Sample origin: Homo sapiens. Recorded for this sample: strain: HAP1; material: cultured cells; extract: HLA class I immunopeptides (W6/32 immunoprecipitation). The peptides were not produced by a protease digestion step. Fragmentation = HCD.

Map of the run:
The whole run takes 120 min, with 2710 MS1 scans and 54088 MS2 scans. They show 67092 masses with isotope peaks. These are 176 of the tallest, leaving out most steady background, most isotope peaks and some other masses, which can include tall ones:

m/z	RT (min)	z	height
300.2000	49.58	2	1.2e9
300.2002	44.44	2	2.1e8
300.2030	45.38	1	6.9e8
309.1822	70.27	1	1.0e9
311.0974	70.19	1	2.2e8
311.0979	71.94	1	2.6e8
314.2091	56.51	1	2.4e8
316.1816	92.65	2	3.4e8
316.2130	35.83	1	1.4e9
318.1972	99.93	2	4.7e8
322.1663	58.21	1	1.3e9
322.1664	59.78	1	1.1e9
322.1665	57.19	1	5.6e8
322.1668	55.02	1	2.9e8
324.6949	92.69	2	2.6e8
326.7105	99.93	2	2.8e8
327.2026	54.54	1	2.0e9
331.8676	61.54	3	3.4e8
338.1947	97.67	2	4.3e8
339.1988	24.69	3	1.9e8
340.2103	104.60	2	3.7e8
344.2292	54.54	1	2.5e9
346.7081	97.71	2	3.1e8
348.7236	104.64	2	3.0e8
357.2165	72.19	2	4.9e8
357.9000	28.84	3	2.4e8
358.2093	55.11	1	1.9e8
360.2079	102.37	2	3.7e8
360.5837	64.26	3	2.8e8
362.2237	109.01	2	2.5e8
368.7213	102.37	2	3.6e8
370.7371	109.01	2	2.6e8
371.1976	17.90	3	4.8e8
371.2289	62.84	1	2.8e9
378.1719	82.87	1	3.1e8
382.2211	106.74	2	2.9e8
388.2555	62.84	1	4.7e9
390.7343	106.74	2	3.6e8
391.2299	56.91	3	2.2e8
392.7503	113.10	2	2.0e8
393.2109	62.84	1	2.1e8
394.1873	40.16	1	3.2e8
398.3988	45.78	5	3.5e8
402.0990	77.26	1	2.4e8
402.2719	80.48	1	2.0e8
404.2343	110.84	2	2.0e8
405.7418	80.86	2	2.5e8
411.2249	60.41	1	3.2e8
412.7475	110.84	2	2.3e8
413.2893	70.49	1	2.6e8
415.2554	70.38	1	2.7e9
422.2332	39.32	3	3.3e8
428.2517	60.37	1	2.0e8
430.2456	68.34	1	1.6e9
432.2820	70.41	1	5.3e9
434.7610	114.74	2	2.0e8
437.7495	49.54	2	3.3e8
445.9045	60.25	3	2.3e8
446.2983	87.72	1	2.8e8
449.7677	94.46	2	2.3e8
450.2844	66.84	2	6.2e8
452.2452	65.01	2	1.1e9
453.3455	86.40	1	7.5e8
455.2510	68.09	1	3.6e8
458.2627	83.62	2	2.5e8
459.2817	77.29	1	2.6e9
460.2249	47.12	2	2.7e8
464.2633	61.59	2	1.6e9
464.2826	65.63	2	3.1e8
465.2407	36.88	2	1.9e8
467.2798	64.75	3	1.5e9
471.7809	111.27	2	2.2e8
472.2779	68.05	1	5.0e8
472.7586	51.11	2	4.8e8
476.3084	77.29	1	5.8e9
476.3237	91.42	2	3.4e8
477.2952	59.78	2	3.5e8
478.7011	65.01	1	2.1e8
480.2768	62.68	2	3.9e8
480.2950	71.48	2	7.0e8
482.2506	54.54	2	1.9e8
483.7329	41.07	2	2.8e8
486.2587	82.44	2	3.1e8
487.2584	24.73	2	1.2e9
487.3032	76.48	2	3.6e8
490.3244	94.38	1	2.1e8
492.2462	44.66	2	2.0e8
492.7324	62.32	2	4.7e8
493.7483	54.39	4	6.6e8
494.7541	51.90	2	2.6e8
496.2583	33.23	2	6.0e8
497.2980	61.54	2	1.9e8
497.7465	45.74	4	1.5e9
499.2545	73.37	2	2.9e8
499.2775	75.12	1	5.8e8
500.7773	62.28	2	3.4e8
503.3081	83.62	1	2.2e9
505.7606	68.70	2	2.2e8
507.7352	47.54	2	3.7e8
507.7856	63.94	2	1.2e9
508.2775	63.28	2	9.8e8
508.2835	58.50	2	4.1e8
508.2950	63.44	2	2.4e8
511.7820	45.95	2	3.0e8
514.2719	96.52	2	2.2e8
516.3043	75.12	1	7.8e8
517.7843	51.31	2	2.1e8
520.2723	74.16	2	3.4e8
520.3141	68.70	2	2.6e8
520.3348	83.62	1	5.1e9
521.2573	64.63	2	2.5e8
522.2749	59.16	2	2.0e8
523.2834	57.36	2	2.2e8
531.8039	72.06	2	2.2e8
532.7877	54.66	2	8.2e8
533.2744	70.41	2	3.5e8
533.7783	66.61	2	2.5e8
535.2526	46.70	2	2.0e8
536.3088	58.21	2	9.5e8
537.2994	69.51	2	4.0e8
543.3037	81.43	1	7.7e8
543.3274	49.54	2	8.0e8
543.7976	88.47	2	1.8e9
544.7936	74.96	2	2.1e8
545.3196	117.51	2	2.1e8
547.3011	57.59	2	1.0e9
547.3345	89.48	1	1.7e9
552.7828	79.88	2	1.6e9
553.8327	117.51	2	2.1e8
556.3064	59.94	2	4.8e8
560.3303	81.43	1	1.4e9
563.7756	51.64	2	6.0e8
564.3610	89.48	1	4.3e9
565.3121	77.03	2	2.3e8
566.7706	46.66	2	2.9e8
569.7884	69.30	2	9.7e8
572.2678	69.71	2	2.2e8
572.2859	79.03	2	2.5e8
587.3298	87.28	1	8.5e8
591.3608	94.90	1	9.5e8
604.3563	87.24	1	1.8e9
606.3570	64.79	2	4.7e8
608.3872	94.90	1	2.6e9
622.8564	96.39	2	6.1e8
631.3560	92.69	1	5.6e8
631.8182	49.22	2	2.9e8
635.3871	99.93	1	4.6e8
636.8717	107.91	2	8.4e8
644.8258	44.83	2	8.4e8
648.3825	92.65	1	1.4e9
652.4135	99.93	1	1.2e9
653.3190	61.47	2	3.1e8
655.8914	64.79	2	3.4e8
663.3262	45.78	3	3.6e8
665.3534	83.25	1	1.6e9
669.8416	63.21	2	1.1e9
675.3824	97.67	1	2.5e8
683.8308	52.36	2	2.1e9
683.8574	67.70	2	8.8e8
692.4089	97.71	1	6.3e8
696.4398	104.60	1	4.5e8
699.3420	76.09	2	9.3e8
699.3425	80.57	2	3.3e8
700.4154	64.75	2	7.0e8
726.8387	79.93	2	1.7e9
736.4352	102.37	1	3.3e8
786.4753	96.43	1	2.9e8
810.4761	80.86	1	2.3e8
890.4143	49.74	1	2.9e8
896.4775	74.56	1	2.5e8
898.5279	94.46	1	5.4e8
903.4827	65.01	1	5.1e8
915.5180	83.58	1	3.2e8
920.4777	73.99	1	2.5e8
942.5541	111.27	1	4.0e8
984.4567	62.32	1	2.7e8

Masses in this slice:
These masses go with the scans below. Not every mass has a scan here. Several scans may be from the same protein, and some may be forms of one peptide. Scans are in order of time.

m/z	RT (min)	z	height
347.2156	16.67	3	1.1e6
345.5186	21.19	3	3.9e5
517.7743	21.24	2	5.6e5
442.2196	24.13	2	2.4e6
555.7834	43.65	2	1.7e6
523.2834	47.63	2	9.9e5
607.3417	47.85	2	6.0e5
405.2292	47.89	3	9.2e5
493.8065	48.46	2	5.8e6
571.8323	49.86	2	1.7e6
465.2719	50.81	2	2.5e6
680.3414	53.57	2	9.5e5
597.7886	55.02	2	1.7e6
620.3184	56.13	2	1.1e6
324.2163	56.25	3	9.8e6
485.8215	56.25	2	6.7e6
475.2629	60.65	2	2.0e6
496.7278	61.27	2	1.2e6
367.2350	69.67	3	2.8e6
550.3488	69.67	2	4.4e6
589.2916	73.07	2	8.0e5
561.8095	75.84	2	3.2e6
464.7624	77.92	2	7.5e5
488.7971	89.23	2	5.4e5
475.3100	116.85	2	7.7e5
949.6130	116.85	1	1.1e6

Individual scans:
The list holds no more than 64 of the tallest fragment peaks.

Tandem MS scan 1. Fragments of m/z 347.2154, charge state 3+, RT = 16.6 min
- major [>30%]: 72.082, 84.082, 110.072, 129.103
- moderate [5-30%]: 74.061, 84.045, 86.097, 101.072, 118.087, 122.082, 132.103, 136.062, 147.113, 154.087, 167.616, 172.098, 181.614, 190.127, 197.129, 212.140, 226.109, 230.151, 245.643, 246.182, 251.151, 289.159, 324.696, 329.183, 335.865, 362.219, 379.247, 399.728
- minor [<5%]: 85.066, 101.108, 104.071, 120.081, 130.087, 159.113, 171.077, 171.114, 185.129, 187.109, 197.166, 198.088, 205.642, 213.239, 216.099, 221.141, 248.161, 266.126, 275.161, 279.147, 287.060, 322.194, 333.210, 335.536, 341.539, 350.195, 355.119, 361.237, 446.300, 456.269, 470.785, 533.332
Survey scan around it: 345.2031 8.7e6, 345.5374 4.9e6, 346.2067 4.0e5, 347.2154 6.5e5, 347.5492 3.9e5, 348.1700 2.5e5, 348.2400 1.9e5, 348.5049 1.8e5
Rank 1: KLHQSVTKV, probability 99%
From: Conserved oligomeric Golgi complex subunit 5 (COG5, Q9UP83)
Fragment assignments: 118.09 = y1 | 246.18 = y2 | 446.30 = y4 | 533.33 = y5 | 399.73 = y7^2 | 456.27 = y8^2 | 379.25 = b3 | 190.13 = b3^2 | 322.19 = y6-H2O^2 | 361.24 = b3-H2O | 362.22 = b3-NH3 | 181.61 = b3-NH3^2 | 245.64 = b4-NH3^2 | 289.16 = b5-NH3^2 | 101.11 = a1 | 341.54 = parent-NH3^3 | 72.08 = immonium V | 74.06 = immonium T | 84.05 = immonium Q-NH3 | 84.08 = immonium K-NH3 | 86.10 = immonium L/I | 101.07 = immonium Q | 110.07 = immonium H

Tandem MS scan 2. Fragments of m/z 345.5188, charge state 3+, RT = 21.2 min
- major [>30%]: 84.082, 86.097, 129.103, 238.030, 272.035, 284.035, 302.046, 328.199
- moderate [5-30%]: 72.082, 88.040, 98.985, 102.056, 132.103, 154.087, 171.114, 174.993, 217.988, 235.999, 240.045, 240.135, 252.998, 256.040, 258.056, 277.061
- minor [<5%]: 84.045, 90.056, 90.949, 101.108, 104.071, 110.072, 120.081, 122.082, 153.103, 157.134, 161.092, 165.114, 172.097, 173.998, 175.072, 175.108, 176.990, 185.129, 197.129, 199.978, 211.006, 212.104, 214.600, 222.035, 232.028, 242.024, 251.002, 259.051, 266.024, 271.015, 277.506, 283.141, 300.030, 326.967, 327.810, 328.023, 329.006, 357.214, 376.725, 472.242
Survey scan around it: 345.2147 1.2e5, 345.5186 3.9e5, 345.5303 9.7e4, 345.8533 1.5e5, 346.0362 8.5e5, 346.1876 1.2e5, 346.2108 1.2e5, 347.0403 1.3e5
Rank 1: KEVDEKSSL, probability 85%
From: Nesprin-2 (SYNE2, Q8WXH0)
Fragment assignments: 132.10 = y1 | 357.21 = b3 | 472.24 = b4 | 240.14 = b2-H2O | 101.11 = a1 | 72.08 = immonium V | 84.05 = immonium E-H2O | 84.08 = immonium K-NH3 | 86.10 = immonium L/I | 88.04 = immonium D | 102.06 = immonium E

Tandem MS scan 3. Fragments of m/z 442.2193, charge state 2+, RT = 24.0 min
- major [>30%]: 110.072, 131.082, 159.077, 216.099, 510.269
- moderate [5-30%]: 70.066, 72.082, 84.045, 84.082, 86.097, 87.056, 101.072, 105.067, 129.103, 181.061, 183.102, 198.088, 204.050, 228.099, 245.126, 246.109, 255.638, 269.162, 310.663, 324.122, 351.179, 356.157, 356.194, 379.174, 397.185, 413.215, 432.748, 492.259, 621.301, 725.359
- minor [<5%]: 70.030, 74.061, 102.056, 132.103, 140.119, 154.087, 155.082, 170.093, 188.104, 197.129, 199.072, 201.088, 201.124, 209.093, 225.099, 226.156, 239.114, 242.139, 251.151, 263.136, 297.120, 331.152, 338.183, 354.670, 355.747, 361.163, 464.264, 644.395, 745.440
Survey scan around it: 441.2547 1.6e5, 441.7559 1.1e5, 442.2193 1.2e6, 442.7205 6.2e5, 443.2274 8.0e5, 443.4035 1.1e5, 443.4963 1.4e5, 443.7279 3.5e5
Rank 1: SASQPGSHL, probability 99%
From: Transcriptional activator MN1 (MN1, Q10571)
Fragment assignments: 132.10 = y1 | 269.16 = y2 | 356.19 = y3 | 413.22 = y4 | 510.27 = y5 | 255.64 = y5^2 | 725.36 = y7 | 159.08 = b2 | 246.11 = b3 | 251.15 = y2-H2O | 338.18 = y3-H2O | 492.26 = y5-H2O | 621.30 = y6-NH3 | 310.66 = y6-H2O^2 | 354.67 = y7-NH3^2 | 228.10 = b3-H2O | 356.16 = b4-H2O | 131.08 = a2 | 155.08 = internal-PG | 188.10 = internal-SQ-CO | 198.09 = internal-SQ-H2O | 216.10 = internal-SQ | 225.10 = internal-SH | 379.17 = internal-PGSH | 70.07 = immonium P | 84.05 = immonium Q-NH3 | 86.10 = immonium L/I | 101.07 = immonium Q | 110.07 = immonium H

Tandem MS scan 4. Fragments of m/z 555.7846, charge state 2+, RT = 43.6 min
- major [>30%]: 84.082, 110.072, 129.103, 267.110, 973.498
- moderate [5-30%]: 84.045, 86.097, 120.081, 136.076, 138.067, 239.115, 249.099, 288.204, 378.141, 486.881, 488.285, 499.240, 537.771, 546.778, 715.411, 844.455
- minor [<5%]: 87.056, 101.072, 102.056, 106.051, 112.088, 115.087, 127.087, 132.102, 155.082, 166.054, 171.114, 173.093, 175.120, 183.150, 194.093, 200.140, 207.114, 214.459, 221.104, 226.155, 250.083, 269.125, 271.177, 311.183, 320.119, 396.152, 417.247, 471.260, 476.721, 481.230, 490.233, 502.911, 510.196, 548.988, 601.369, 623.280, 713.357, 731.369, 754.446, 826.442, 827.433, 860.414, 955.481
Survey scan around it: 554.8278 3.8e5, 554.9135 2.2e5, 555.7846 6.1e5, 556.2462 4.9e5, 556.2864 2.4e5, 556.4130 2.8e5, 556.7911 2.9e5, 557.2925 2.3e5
Rank 1: HEENLAERL, probability 99%
From: Protein PAT1 homolog 1 (PATL1, Q86TB9)
Fragment assignments: 132.10 = y1 | 288.20 = y2 | 417.25 = y3 | 488.29 = y4 | 601.37 = y5 | 715.41 = y6 | 844.46 = y7 | 973.50 = y8 | 267.11 = b2 | 396.15 = b3 | 510.20 = b4 | 623.28 = b5 | 490.23 = b8^2 | 271.18 = y2-NH3 | 471.26 = y4-NH3 | 826.44 = y7-H2O | 827.43 = y7-NH3 | 955.48 = y8-H2O | 249.10 = b2-H2O | 378.14 = b3-H2O | 481.23 = b8-H2O^2 | 239.12 = a2 | 546.78 = parent-H2O^2 | 84.05 = immonium E-H2O | 86.10 = immonium L/I | 87.06 = immonium N | 102.06 = immonium E | 110.07 = immonium H | 112.09 = immonium R-NH3

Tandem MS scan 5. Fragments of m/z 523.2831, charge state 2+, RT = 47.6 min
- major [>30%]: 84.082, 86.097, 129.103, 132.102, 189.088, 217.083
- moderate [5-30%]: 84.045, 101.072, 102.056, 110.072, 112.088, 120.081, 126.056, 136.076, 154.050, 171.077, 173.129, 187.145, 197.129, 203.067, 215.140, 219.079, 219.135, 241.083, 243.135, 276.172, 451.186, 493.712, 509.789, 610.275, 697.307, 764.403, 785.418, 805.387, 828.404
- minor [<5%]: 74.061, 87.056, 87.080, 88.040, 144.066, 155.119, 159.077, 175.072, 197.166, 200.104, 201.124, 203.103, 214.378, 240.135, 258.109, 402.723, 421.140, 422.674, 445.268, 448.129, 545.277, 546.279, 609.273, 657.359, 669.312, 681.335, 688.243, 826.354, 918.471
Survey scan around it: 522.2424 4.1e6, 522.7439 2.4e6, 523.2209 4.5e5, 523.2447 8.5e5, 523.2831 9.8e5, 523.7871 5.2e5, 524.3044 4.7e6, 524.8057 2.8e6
Rank 1: KEQLSAQEL, probability 90%
From: TP53-binding protein 1 (TP53BP1, Q12888)
Fragment assignments: 132.10 = y1 | 657.36 = b6 | 785.42 = b7 | 243.14 = y2-H2O | 240.14 = b2-H2O | 84.05 = immonium E-H2O | 84.08 = immonium K-NH3 | 86.10 = immonium L/I | 101.07 = immonium Q | 102.06 = immonium E

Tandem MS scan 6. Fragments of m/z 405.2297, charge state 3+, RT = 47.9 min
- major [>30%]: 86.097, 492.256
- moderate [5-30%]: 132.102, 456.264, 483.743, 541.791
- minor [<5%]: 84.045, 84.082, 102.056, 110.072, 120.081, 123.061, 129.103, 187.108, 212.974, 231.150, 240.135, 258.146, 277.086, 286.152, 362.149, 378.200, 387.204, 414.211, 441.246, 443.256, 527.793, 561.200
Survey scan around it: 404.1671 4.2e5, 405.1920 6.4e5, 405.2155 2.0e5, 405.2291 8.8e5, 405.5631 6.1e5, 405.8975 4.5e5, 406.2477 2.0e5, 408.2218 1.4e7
Rank 1: REQQGRLDVL, probability 99%
From: Dehydrogenase/reductase SDR family member 1 (DHRS1, Q96LJ7)
Fragment assignments: 132.10 = y1 | 286.15 = b2 | 414.21 = b3 | 378.20 = b6^2 | 492.26 = b8^2 | 541.79 = b9^2 | 483.74 = b8-NH3^2 | 84.05 = immonium E-H2O | 86.10 = immonium L/I | 102.06 = immonium E

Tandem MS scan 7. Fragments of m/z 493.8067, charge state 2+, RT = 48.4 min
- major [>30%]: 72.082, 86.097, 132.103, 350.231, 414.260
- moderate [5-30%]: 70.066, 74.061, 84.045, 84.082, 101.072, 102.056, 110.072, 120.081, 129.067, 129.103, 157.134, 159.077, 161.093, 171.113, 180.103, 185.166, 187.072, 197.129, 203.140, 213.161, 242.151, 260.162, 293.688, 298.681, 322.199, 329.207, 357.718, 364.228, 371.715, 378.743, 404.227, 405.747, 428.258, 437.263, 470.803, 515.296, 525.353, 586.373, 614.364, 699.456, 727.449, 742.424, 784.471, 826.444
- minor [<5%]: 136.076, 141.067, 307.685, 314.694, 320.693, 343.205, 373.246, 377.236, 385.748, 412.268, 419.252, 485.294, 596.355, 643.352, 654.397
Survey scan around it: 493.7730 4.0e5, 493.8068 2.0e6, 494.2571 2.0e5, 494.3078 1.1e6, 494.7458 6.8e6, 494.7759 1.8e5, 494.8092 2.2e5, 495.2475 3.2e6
Rank 1: RETKVLGAL, probability 60%; or KRLESLGAL, probability 40%
Different peptides fit this precursor.
From: Trafficking protein particle complex subunit 5 (TRAPPC5, Q8IUR0), if the peptide is right
Fragment assignments for the leading candidate: 132.10 = y1 | 203.14 = y2 | 260.16 = y3 | 373.25 = y4 | 515.30 = b4 | 614.36 = b5 | 307.69 = b5^2 | 727.45 = b6 | 364.23 = b6^2 | 784.47 = b7 | 428.26 = b8^2 | 242.15 = y3-H2O | 596.36 = b5-H2O | 298.68 = b5-H2O^2 | 419.25 = b8-H2O^2 | 586.37 = a5 | 699.46 = a6 | 485.29 = parent-NH3^2 | 101.07 = internal-GA-CO | 129.07 = internal-GA | 171.11 = internal-LG | 185.17 = internal-VL-CO | 213.16 = internal-VL | 72.08 = immonium V | 74.06 = immonium T | 84.05 = immonium E-H2O | 84.08 = immonium K-NH3 | 86.10 = immonium L/I | 102.06 = immonium E

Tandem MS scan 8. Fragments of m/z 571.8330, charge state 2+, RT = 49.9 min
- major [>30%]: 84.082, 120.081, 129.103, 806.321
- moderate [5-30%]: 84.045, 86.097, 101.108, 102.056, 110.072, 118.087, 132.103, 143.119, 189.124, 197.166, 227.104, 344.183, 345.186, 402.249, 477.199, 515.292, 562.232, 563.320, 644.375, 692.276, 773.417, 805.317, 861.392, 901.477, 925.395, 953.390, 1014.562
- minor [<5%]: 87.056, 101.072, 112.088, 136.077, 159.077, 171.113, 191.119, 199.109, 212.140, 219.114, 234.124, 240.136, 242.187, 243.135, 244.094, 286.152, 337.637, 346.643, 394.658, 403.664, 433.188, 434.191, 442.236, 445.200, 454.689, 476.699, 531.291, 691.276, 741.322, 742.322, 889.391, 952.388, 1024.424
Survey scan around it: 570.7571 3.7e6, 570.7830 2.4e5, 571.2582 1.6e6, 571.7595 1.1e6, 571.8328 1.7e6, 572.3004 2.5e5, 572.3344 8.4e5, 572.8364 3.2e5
Rank 1: KLQELENRL, probability 99%
From: Nesprin-2 (SYNE2, Q8WXH0)
Fragment assignments: 132.10 = y1 | 402.25 = y3 | 531.29 = y4 | 644.38 = y5 | 773.42 = y6 | 901.48 = y7 | 1014.56 = y8 | 242.19 = b2 | 442.24 = y7-H2O^2 | 101.11 = a1 | 563.32 = parent-NH3^2 | 84.05 = immonium E-H2O | 84.08 = immonium K-NH3 | 86.10 = immonium L/I | 87.06 = immonium N | 101.07 = immonium Q | 102.06 = immonium E | 112.09 = immonium R-NH3
Probably co-isolated: REM[Oxidation]EENFAV/2 at m/z 570.76, with 118.09 = y1 | 189.12 = y2 | 286.15 = b2 | 433.19 = b3 | 562.23 = b4 | 691.28 = b5 | 805.32 = b6 | 952.39 = b7

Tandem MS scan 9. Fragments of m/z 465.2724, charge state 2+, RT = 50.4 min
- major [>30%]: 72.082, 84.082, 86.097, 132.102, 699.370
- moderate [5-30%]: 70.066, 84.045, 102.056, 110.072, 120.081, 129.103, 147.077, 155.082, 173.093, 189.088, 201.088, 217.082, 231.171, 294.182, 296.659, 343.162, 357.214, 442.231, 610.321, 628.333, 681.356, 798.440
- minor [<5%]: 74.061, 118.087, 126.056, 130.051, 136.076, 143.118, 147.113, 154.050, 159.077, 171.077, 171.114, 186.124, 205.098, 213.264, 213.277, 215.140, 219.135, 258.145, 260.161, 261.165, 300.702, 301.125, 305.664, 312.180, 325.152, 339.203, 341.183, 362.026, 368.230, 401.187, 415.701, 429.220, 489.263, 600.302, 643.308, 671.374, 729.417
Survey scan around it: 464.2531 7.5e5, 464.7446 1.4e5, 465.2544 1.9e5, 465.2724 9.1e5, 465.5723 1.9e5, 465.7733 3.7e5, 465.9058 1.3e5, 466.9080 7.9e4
Rank 1: KEVPSSAVL, probability 95%
From: Zinc finger protein 410 (ZNF410, Q86VK4)
Fragment assignments: 132.10 = y1 | 231.17 = y2 | 258.15 = b2 | 357.21 = b3 | 628.33 = b6 | 699.37 = b7 | 798.44 = b8 | 339.20 = b3-H2O | 610.32 = b6-H2O | 305.66 = b6-H2O^2 | 681.36 = b7-H2O | 341.18 = b7-H2O^2 | 671.37 = a7 | 143.12 = internal-AV-CO | 159.08 = internal-SA | 171.11 = internal-AV | 343.16 = internal-PSSA | 442.23 = internal-PSSAV | 70.07 = immonium P | 72.08 = immonium V | 84.05 = immonium E-H2O | 84.08 = immonium K-NH3 | 86.10 = immonium L/I | 102.06 = immonium E

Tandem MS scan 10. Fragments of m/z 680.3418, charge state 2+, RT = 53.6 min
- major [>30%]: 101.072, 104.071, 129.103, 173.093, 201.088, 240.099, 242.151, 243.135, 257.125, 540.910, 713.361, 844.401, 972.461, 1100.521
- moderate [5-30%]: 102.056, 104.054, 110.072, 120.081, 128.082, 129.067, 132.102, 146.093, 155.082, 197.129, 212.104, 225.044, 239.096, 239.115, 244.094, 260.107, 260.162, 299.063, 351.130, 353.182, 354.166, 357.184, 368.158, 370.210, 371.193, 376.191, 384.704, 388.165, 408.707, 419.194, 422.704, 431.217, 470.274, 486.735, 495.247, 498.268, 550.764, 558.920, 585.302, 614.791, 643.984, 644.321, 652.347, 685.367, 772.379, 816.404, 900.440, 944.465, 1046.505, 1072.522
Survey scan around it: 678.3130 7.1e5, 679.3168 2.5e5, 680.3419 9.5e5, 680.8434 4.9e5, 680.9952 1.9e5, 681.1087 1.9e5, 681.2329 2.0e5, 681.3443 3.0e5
Rank 1: AEIRDQMQQQL, probability 99%
From: Lamin-B1 (LMNB1, P20700)
Fragment assignments: 132.10 = y1 | 260.16 = y2 | 1046.51 = y8 | 201.09 = b2 | 470.27 = b4 | 585.30 = b5 | 713.36 = b6 | 357.18 = b6^2 | 844.40 = b7 | 422.70 = b7^2 | 972.46 = b8 | 486.74 = b8^2 | 1100.52 = b9 | 550.76 = b9^2 | 614.79 = b10^2 | 242.15 = y2-H2O | 243.14 = y2-NH3 | 370.21 = y3-H2O | 371.19 = y3-NH3 | 498.27 = y4-H2O | 173.09 = a2 | 685.37 = a6 | 816.40 = a7 | 944.47 = a8 | 1072.52 = a9 | 244.09 = internal-DQ | 257.13 = internal-QQ | 260.11 = internal-QM | 388.17 = internal-QMQ | 101.07 = immonium Q | 102.06 = immonium E | 104.05 = immonium M

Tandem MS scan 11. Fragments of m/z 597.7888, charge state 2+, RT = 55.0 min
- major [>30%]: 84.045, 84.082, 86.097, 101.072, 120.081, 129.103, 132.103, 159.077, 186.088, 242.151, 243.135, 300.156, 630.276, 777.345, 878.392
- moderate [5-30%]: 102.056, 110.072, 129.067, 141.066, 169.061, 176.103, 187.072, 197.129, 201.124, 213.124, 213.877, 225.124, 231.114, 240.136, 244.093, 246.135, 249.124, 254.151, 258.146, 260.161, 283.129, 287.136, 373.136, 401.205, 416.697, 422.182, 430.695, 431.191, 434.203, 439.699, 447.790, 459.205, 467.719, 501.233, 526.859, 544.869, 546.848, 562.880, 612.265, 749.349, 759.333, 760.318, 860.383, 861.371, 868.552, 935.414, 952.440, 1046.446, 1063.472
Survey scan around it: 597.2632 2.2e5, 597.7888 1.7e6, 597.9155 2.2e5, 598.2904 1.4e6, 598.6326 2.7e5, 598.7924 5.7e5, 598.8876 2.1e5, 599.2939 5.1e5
Rank 1: KENEEFTGQL, probability 99%
From: Nesprin-2 (SYNE2, Q8WXH0)
Fragment assignments: 132.10 = y1 | 260.16 = y2 | 258.15 = b2 | 501.23 = b4 | 630.28 = b5 | 777.35 = b6 | 878.39 = b7 | 439.70 = b7^2 | 935.41 = b8 | 1063.47 = b9 | 242.15 = y2-H2O | 243.14 = y2-NH3 | 300.16 = y3-NH3 | 401.21 = y4-NH3 | 240.14 = b2-H2O | 612.27 = b5-H2O | 759.33 = b6-H2O | 760.32 = b6-NH3 | 860.38 = b7-H2O | 861.37 = b7-NH3 | 430.70 = b7-H2O^2 | 431.19 = b7-NH3^2 | 459.21 = b8-H2O^2 | 1046.45 = b9-NH3 | 749.35 = a6 | 141.07 = internal-TG-H2O | 159.08 = internal-TG | 186.09 = internal-GQ | 231.11 = internal-FT-H2O | 244.09 = internal-EN | 249.12 = internal-FT | 287.14 = internal-TGQ | 373.14 = internal-ENE | 434.20 = internal-FTGQ | 84.05 = immonium E-H2O | 84.08 = immonium K-NH3 | 86.10 = immonium L/I | 101.07 = immonium Q | 102.06 = immonium E | 120.08 = immonium F

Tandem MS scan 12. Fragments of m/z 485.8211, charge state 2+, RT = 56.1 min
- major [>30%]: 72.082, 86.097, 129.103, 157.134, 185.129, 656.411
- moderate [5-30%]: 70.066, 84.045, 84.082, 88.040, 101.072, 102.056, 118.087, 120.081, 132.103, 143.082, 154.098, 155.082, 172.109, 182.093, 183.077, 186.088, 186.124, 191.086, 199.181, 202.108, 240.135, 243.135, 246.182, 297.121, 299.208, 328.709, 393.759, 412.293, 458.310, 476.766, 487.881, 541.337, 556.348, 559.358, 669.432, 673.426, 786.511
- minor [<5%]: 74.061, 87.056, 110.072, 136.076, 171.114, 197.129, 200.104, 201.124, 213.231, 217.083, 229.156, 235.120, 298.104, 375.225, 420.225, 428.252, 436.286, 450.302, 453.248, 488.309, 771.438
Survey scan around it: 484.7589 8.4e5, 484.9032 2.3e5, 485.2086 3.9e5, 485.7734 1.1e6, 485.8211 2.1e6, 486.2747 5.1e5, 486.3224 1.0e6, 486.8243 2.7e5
Rank 1: ALLGKIEKV, probability 99%
From: Polypeptide N-acetylgalactosaminyltransferase 2 (GALNT2, Q10471)
Fragment assignments: 118.09 = y1 | 246.18 = y2 | 375.23 = y3 | 488.31 = y4 | 673.43 = y6 | 786.51 = y7 | 393.76 = y7^2 | 450.30 = y8^2 | 185.13 = b2 | 229.16 = y2-NH3 | 157.13 = a2 | 171.11 = internal-LG | 186.12 = internal-GK | 243.14 = internal-IE | 299.21 = internal-LGK | 412.29 = internal-LLGK | 428.25 = internal-GKIE | 72.08 = immonium V | 84.05 = immonium E-H2O | 84.08 = immonium K-NH3 | 86.10 = immonium L/I | 102.06 = immonium E

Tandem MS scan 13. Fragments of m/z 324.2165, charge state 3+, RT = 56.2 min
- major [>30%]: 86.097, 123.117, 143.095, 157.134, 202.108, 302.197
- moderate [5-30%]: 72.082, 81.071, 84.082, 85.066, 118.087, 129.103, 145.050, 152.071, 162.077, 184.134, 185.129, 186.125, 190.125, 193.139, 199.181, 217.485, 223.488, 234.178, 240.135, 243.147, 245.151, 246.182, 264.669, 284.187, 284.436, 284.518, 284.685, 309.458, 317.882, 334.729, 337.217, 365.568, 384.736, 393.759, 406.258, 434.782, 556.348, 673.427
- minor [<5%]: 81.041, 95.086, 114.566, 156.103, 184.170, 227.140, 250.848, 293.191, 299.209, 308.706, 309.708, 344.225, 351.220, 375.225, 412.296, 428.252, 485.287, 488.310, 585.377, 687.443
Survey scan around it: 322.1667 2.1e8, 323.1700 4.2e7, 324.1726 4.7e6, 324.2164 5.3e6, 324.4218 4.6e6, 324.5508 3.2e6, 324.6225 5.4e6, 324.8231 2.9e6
The same neutral mass as scan 12, at another charge and at about the same time. Shared peaks include scan 12's b2, y1, y2, y3, y4, y6 and y7^2.
Rank 1: ALLGKIEKV, probability 99%
From: Polypeptide N-acetylgalactosaminyltransferase 2 (GALNT2, Q10471)
Fragment assignments: 118.09 = y1 | 246.18 = y2 | 375.23 = y3 | 488.31 = y4 | 308.71 = y5^2 | 673.43 = y6 | 337.22 = y6^2 | 393.76 = y7^2 | 185.13 = b2 | 157.13 = a2 | 299.21 = internal-LGK | 412.30 = internal-LLGK | 428.25 = internal-GKIE | 72.08 = immonium V | 84.08 = immonium K-NH3 | 86.10 = immonium L/I

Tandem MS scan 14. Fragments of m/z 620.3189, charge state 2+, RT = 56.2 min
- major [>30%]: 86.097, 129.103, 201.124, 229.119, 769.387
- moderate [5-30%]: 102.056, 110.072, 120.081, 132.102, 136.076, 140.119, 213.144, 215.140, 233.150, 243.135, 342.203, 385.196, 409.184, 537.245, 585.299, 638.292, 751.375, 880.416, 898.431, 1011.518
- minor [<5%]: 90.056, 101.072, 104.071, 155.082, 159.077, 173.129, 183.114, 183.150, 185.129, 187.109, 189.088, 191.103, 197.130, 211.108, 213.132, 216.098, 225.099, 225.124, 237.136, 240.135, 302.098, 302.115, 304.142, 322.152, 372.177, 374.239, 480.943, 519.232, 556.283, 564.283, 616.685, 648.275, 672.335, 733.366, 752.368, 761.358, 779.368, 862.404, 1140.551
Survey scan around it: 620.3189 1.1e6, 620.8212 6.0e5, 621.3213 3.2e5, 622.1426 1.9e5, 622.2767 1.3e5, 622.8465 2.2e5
Rank 1: VELEPSHSQTL, probability 99%
From: SUN domain-containing ossification factor (SUCO, Q9UBS9)
Fragment assignments: 132.10 = y1 | 233.15 = y2 | 585.30 = y5 | 672.34 = y6 | 769.39 = y7 | 385.20 = y7^2 | 898.43 = y8 | 1011.52 = y9 | 1140.55 = y10 | 229.12 = b2 | 342.20 = b3 | 215.14 = y2-H2O | 751.38 = y7-H2O | 752.37 = y7-NH3 | 880.42 = y8-H2O | 211.11 = b2-H2O | 201.12 = a2 | 216.10 = internal-SQ | 225.10 = internal-SH | 225.12 = internal-EL-H2O | 243.14 = internal-EL | 304.14 = internal-PSH-H2O | 322.15 = internal-PSH | 372.18 = internal-ELE | 409.18 = internal-PSHS | 537.25 = internal-PSHSQ | 638.29 = internal-PSHSQT | 86.10 = immonium L/I | 101.07 = immonium Q | 102.06 = immonium E | 110.07 = immonium H

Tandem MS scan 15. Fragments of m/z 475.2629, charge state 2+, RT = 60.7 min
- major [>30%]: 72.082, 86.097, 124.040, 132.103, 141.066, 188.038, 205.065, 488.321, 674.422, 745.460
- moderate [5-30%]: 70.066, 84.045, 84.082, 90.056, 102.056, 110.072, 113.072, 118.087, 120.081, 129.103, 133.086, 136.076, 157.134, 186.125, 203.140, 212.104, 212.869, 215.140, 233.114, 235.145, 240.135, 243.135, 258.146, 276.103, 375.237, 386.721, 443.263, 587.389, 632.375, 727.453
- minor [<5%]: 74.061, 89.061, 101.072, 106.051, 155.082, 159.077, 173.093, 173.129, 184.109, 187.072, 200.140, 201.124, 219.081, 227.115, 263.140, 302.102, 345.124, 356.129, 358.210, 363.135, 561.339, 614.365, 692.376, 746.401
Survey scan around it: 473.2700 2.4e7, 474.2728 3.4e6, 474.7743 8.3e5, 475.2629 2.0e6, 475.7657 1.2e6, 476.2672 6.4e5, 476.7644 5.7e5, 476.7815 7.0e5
Rank 1: GM[Oxidation]ASVISRL, probability 99%
From: Gamma-tubulin complex component 2 (TUBGCP2, Q9BSJ2)
Fragment assignments: 132.10 = y1 | 375.24 = y3 | 488.32 = y4 | 587.39 = y5 | 674.42 = y6 | 745.46 = y7 | 205.07 = b2 | 276.10 = b3 | 363.14 = b4 | 358.21 = y3-NH3 | 727.45 = y7-H2O | 141.07 = b2-CH4SO | 212.10 = b3-CH4SO | 345.12 = b4-H2O | 443.26 = parent-CH4SO^2 | 159.08 = internal-AS | 173.13 = internal-IS-CO | 201.12 = internal-IS | 219.08 = internal-M[Oxidation]A | 240.14 = internal-ASV-H2O | 258.15 = internal-ASV | 72.08 = immonium V | 86.10 = immonium L/I

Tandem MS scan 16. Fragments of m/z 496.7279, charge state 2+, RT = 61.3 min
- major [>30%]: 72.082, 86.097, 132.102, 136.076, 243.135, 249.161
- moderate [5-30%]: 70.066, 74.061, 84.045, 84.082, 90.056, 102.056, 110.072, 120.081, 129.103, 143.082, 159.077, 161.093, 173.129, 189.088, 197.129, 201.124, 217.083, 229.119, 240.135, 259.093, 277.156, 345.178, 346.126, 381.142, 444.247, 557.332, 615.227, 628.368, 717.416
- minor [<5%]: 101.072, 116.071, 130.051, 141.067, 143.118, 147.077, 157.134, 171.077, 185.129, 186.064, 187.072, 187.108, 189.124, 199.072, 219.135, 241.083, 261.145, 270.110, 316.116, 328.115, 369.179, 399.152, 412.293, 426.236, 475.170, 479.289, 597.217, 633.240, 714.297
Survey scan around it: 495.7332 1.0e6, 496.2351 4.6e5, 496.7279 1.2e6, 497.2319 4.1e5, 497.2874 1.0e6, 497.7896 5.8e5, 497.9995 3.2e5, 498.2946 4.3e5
Rank 1: SEEEGTVEL, probability 99%
From: Cytoplasmic dynein 1 intermediate chain 1 (DYNC1I1, O14576)
Fragment assignments: 132.10 = y1 | 261.15 = y2 | 217.08 = b2 | 346.13 = b3 | 475.17 = b4 | 633.24 = b6 | 243.14 = y2-H2O | 199.07 = b2-H2O | 328.12 = b3-H2O | 615.23 = b6-H2O | 714.30 = b7-H2O | 189.09 = a2 | 316.12 = internal-EEG | 72.08 = immonium V | 74.06 = immonium T | 84.05 = immonium E-H2O | 86.10 = immonium L/I | 102.06 = immonium E

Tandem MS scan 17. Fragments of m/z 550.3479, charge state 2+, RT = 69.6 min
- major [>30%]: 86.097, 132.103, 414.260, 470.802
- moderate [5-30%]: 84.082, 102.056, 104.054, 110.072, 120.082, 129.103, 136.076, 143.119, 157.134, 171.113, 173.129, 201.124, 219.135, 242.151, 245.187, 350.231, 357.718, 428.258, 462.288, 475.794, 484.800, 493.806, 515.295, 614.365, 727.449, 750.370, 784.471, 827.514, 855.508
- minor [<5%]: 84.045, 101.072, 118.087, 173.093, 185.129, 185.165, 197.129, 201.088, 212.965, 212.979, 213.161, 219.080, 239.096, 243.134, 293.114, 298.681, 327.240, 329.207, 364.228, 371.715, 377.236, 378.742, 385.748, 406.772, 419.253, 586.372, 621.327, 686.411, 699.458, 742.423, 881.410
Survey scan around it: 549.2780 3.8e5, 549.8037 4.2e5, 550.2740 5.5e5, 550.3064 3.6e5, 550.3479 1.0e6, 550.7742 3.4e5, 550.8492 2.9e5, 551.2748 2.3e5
Rank 1: RETKVLGALL, probability 99%
From: Trafficking protein particle complex subunit 5 (TRAPPC5, Q8IUR0)
Fragment assignments: 132.10 = y1 | 245.19 = y2 | 515.30 = b4 | 614.37 = b5 | 727.45 = b6 | 364.23 = b6^2 | 784.47 = b7 | 855.51 = b8 | 428.26 = b8^2 | 484.80 = b9^2 | 298.68 = b5-H2O^2 | 419.25 = b8-H2O^2 | 475.79 = b9-H2O^2 | 586.37 = a5 | 699.46 = a6 | 827.51 = a8 | 242.15 = internal-LGA | 84.05 = immonium E-H2O | 84.08 = immonium K-NH3 | 86.10 = immonium L/I | 102.06 = immonium E

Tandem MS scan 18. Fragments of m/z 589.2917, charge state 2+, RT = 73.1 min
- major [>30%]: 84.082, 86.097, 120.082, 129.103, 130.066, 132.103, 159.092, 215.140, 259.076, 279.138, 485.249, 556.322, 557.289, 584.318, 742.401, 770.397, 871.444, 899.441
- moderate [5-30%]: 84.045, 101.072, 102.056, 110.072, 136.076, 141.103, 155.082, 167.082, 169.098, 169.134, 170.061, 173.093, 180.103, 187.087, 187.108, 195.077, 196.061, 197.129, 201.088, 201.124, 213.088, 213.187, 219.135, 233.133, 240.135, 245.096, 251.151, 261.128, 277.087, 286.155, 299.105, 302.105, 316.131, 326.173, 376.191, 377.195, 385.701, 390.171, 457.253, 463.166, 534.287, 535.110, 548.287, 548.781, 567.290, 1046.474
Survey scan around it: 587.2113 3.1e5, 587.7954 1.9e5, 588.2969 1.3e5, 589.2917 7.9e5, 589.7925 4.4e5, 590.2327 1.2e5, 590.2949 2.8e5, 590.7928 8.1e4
Rank 1: REAQVWEM[Oxidation]L, probability 99%
From: Melanoma-associated antigen F1 (MAGEF1, Q9HAY2)
Fragment assignments: 132.10 = y1 | 279.14 = y2 | 286.16 = b2 | 485.25 = b4 | 584.32 = b5 | 770.40 = b6 | 385.70 = b6^2 | 899.44 = b7 | 1046.47 = b8 | 215.14 = y2-CH4SO | 261.13 = y2-H2O | 390.17 = y3-H2O | 567.29 = b5-NH3 | 457.25 = a4 | 556.32 = a5 | 742.40 = a6 | 871.44 = a7 | 557.29 = parent-CH4SO^2 | 173.09 = internal-EA-CO | 201.09 = internal-EA | 259.08 = internal-EM[Oxidation]-H2O | 277.09 = internal-EM[Oxidation] | 316.13 = internal-WE | 463.17 = internal-WEM[Oxidation] | 84.05 = immonium E-H2O | 86.10 = immonium L/I | 101.07 = immonium Q | 102.06 = immonium E | 159.09 = immonium W

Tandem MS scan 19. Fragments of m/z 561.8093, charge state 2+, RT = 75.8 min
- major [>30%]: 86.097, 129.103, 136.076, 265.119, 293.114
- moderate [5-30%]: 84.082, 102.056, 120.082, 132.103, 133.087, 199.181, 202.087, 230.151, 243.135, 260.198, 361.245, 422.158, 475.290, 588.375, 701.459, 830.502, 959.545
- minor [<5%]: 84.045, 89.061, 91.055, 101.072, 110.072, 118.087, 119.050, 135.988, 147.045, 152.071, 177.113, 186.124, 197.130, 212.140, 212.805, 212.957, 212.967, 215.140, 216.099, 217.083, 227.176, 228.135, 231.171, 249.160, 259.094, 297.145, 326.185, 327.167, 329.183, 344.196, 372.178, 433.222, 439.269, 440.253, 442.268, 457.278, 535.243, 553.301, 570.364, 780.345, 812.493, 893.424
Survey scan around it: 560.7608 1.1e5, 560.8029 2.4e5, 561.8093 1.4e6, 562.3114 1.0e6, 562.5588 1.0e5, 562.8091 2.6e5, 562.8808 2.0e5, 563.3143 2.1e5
Rank 1: YEEILNTKL, probability 99%
From: Akirin-2 (AKIRIN2, Q53H80)
Fragment assignments: 132.10 = y1 | 260.20 = y2 | 361.25 = y3 | 475.29 = y4 | 588.38 = y5 | 701.46 = y6 | 830.50 = y7 | 959.55 = y8 | 293.11 = b2 | 422.16 = b3 | 535.24 = b4 | 457.28 = y4-H2O | 570.36 = y5-H2O | 812.49 = y7-H2O | 265.12 = a2 | 199.18 = internal-IL-CO | 212.14 = internal-TK-H2O | 215.14 = internal-EI-CO | 216.10 = internal-NT | 227.18 = internal-IL | 228.14 = internal-LN | 230.15 = internal-TK | 243.14 = internal-EI | 259.09 = internal-EE | 326.19 = internal-NTK-H2O | 329.18 = internal-LNT | 344.20 = internal-NTK | 372.18 = internal-EEI | 442.27 = internal-ILNT | 84.05 = immonium E-H2O | 84.08 = immonium K-NH3 | 86.10 = immonium L/I | 102.06 = immonium E | 136.08 = immonium Y

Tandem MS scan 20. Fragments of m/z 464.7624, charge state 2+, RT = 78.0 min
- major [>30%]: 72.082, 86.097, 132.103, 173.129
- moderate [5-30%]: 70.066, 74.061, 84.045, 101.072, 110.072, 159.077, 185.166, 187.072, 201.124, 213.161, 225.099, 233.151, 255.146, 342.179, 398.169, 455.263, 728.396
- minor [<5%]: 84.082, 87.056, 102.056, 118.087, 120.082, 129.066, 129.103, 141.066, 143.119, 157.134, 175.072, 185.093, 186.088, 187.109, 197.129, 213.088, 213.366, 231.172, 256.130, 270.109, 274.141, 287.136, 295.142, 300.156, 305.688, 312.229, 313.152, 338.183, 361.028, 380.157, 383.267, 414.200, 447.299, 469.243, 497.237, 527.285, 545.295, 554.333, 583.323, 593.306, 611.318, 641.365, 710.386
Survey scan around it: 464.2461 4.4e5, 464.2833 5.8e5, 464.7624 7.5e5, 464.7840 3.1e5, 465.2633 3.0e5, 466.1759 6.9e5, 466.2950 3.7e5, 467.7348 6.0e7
Rank 1: SLSSVLSHV, probability 99%
From: Dehydrogenase/reductase SDR family member 1 (DHRS1, Q96LJ7)
Fragment assignments: 118.09 = y1 | 255.15 = y2 | 342.18 = y3 | 455.26 = y4 | 554.33 = y5 | 641.37 = y6 | 728.40 = y7 | 201.12 = b2 | 710.39 = y7-H2O | 173.13 = a2 | 175.07 = internal-SS | 185.17 = internal-VL-CO | 187.11 = internal-SV | 213.16 = internal-VL | 225.10 = internal-SH | 256.13 = internal-SSV-H2O | 274.14 = internal-SSV | 338.18 = internal-LSH | 72.08 = immonium V | 86.10 = immonium L/I | 110.07 = immonium H

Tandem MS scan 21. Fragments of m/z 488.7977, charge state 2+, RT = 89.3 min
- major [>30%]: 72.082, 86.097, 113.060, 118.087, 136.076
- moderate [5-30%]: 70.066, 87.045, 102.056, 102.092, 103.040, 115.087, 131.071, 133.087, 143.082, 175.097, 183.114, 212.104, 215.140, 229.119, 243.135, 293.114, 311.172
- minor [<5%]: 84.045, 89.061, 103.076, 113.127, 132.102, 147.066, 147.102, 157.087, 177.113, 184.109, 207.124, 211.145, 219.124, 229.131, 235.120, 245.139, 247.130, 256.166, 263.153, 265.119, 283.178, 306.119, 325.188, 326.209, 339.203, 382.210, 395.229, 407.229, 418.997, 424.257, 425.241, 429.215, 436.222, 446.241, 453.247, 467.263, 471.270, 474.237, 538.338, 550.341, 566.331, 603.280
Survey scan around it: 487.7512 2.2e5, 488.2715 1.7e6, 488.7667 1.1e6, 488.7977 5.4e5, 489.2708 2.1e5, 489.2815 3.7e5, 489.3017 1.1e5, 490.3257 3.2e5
Rank 1: no reliable match

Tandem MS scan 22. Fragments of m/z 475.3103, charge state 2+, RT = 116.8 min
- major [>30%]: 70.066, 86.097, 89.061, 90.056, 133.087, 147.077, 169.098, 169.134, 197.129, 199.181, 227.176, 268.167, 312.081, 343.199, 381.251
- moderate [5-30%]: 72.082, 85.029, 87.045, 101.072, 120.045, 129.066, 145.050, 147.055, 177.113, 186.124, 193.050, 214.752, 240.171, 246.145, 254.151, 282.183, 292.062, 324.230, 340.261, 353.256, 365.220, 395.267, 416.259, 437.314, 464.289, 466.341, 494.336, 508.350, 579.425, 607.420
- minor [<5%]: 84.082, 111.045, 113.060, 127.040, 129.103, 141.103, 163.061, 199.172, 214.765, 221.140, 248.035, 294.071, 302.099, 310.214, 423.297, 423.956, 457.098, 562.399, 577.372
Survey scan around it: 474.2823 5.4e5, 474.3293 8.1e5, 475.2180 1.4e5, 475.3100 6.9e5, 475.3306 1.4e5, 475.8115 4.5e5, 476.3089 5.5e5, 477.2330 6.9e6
Rank 1: LLLPAVPVGA, probability 99%
From: Multiple epidermal growth factor-like domains protein 6 (MEGF6, O75095)
Fragment assignments: 90.06 = y1 | 147.08 = y2 | 246.15 = y3 | 343.20 = y4 | 227.18 = b2 | 340.26 = b3 | 437.31 = b4 | 508.35 = b5 | 607.42 = b6 | 129.07 = y2-H2O | 199.18 = a2 | 579.43 = a6 | 141.10 = internal-PA-CO | 169.10 = internal-PA | 169.13 = internal-VP-CO | 197.13 = internal-VP | 254.15 = internal-PVG | 268.17 = internal-PAV | 282.18 = internal-LPA | 324.23 = internal-LLP | 365.22 = internal-PAVP | 381.25 = internal-LPAV | 395.27 = internal-LLPA | 464.29 = internal-PAVPV | 70.07 = immonium P | 72.08 = immonium V | 86.10 = immonium L/I

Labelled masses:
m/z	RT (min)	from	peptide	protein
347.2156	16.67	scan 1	KLHQSVTKV	COG5
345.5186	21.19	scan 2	KEVDEKSSL	SYNE2
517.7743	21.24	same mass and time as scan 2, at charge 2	KEVDEKSSL	SYNE2
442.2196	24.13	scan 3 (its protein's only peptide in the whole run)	SASQPGSHL	MN1 (rests on one peptide)
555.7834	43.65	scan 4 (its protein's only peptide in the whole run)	HEENLAERL	PATL1 (rests on one peptide)
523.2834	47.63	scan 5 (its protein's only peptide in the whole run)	KEQLSAQEL	TP53BP1 (rests on one peptide)
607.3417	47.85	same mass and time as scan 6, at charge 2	REQQGRLDVL	DHRS1
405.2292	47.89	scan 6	REQQGRLDVL	DHRS1
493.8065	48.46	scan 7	RETKVLGAL (uncertain)	TRAPPC5, if the peptide is right
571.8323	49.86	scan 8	KLQELENRL	SYNE2
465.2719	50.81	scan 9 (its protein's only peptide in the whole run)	KEVPSSAVL	ZNF410 (rests on one peptide)
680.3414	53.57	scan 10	AEIRDQMQQQL	LMNB1
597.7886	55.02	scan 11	KENEEFTGQL	SYNE2
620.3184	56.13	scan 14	VELEPSHSQTL	SUCO
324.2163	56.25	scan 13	ALLGKIEKV	GALNT2
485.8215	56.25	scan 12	ALLGKIEKV	GALNT2
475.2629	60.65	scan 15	GM[Oxidation]ASVISRL	TUBGCP2
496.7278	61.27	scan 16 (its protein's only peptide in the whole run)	SEEEGTVEL	DYNC1I1 (rests on one peptide)
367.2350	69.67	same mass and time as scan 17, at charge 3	RETKVLGALL	TRAPPC5
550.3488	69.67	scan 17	RETKVLGALL	TRAPPC5
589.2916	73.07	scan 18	REAQVWEM[Oxidation]L	MAGEF1
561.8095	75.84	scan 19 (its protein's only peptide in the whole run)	YEEILNTKL	AKIRIN2 (rests on one peptide)
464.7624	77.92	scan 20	SLSSVLSHV	DHRS1
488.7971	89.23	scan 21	unlabelled	-
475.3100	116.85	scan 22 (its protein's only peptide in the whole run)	LLLPAVPVGA	MEGF6 (rests on one peptide)
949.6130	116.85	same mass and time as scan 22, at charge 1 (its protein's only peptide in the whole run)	LLLPAVPVGA	MEGF6 (rests on one peptide)

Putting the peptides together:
- Scans 2, 8 and 11: 3 peptides of Nesprin-2 (SYNE2, Q8WXH0). These scans cover residues 724-733, 2291-2299 and 4996-5004 of its 6885 residues.
- Scans 6 and 20: 2 peptides of Dehydrogenase/reductase SDR family member 1 (DHRS1, Q96LJ7). These scans cover residues 80-89 and 277-285 of its 313 residues.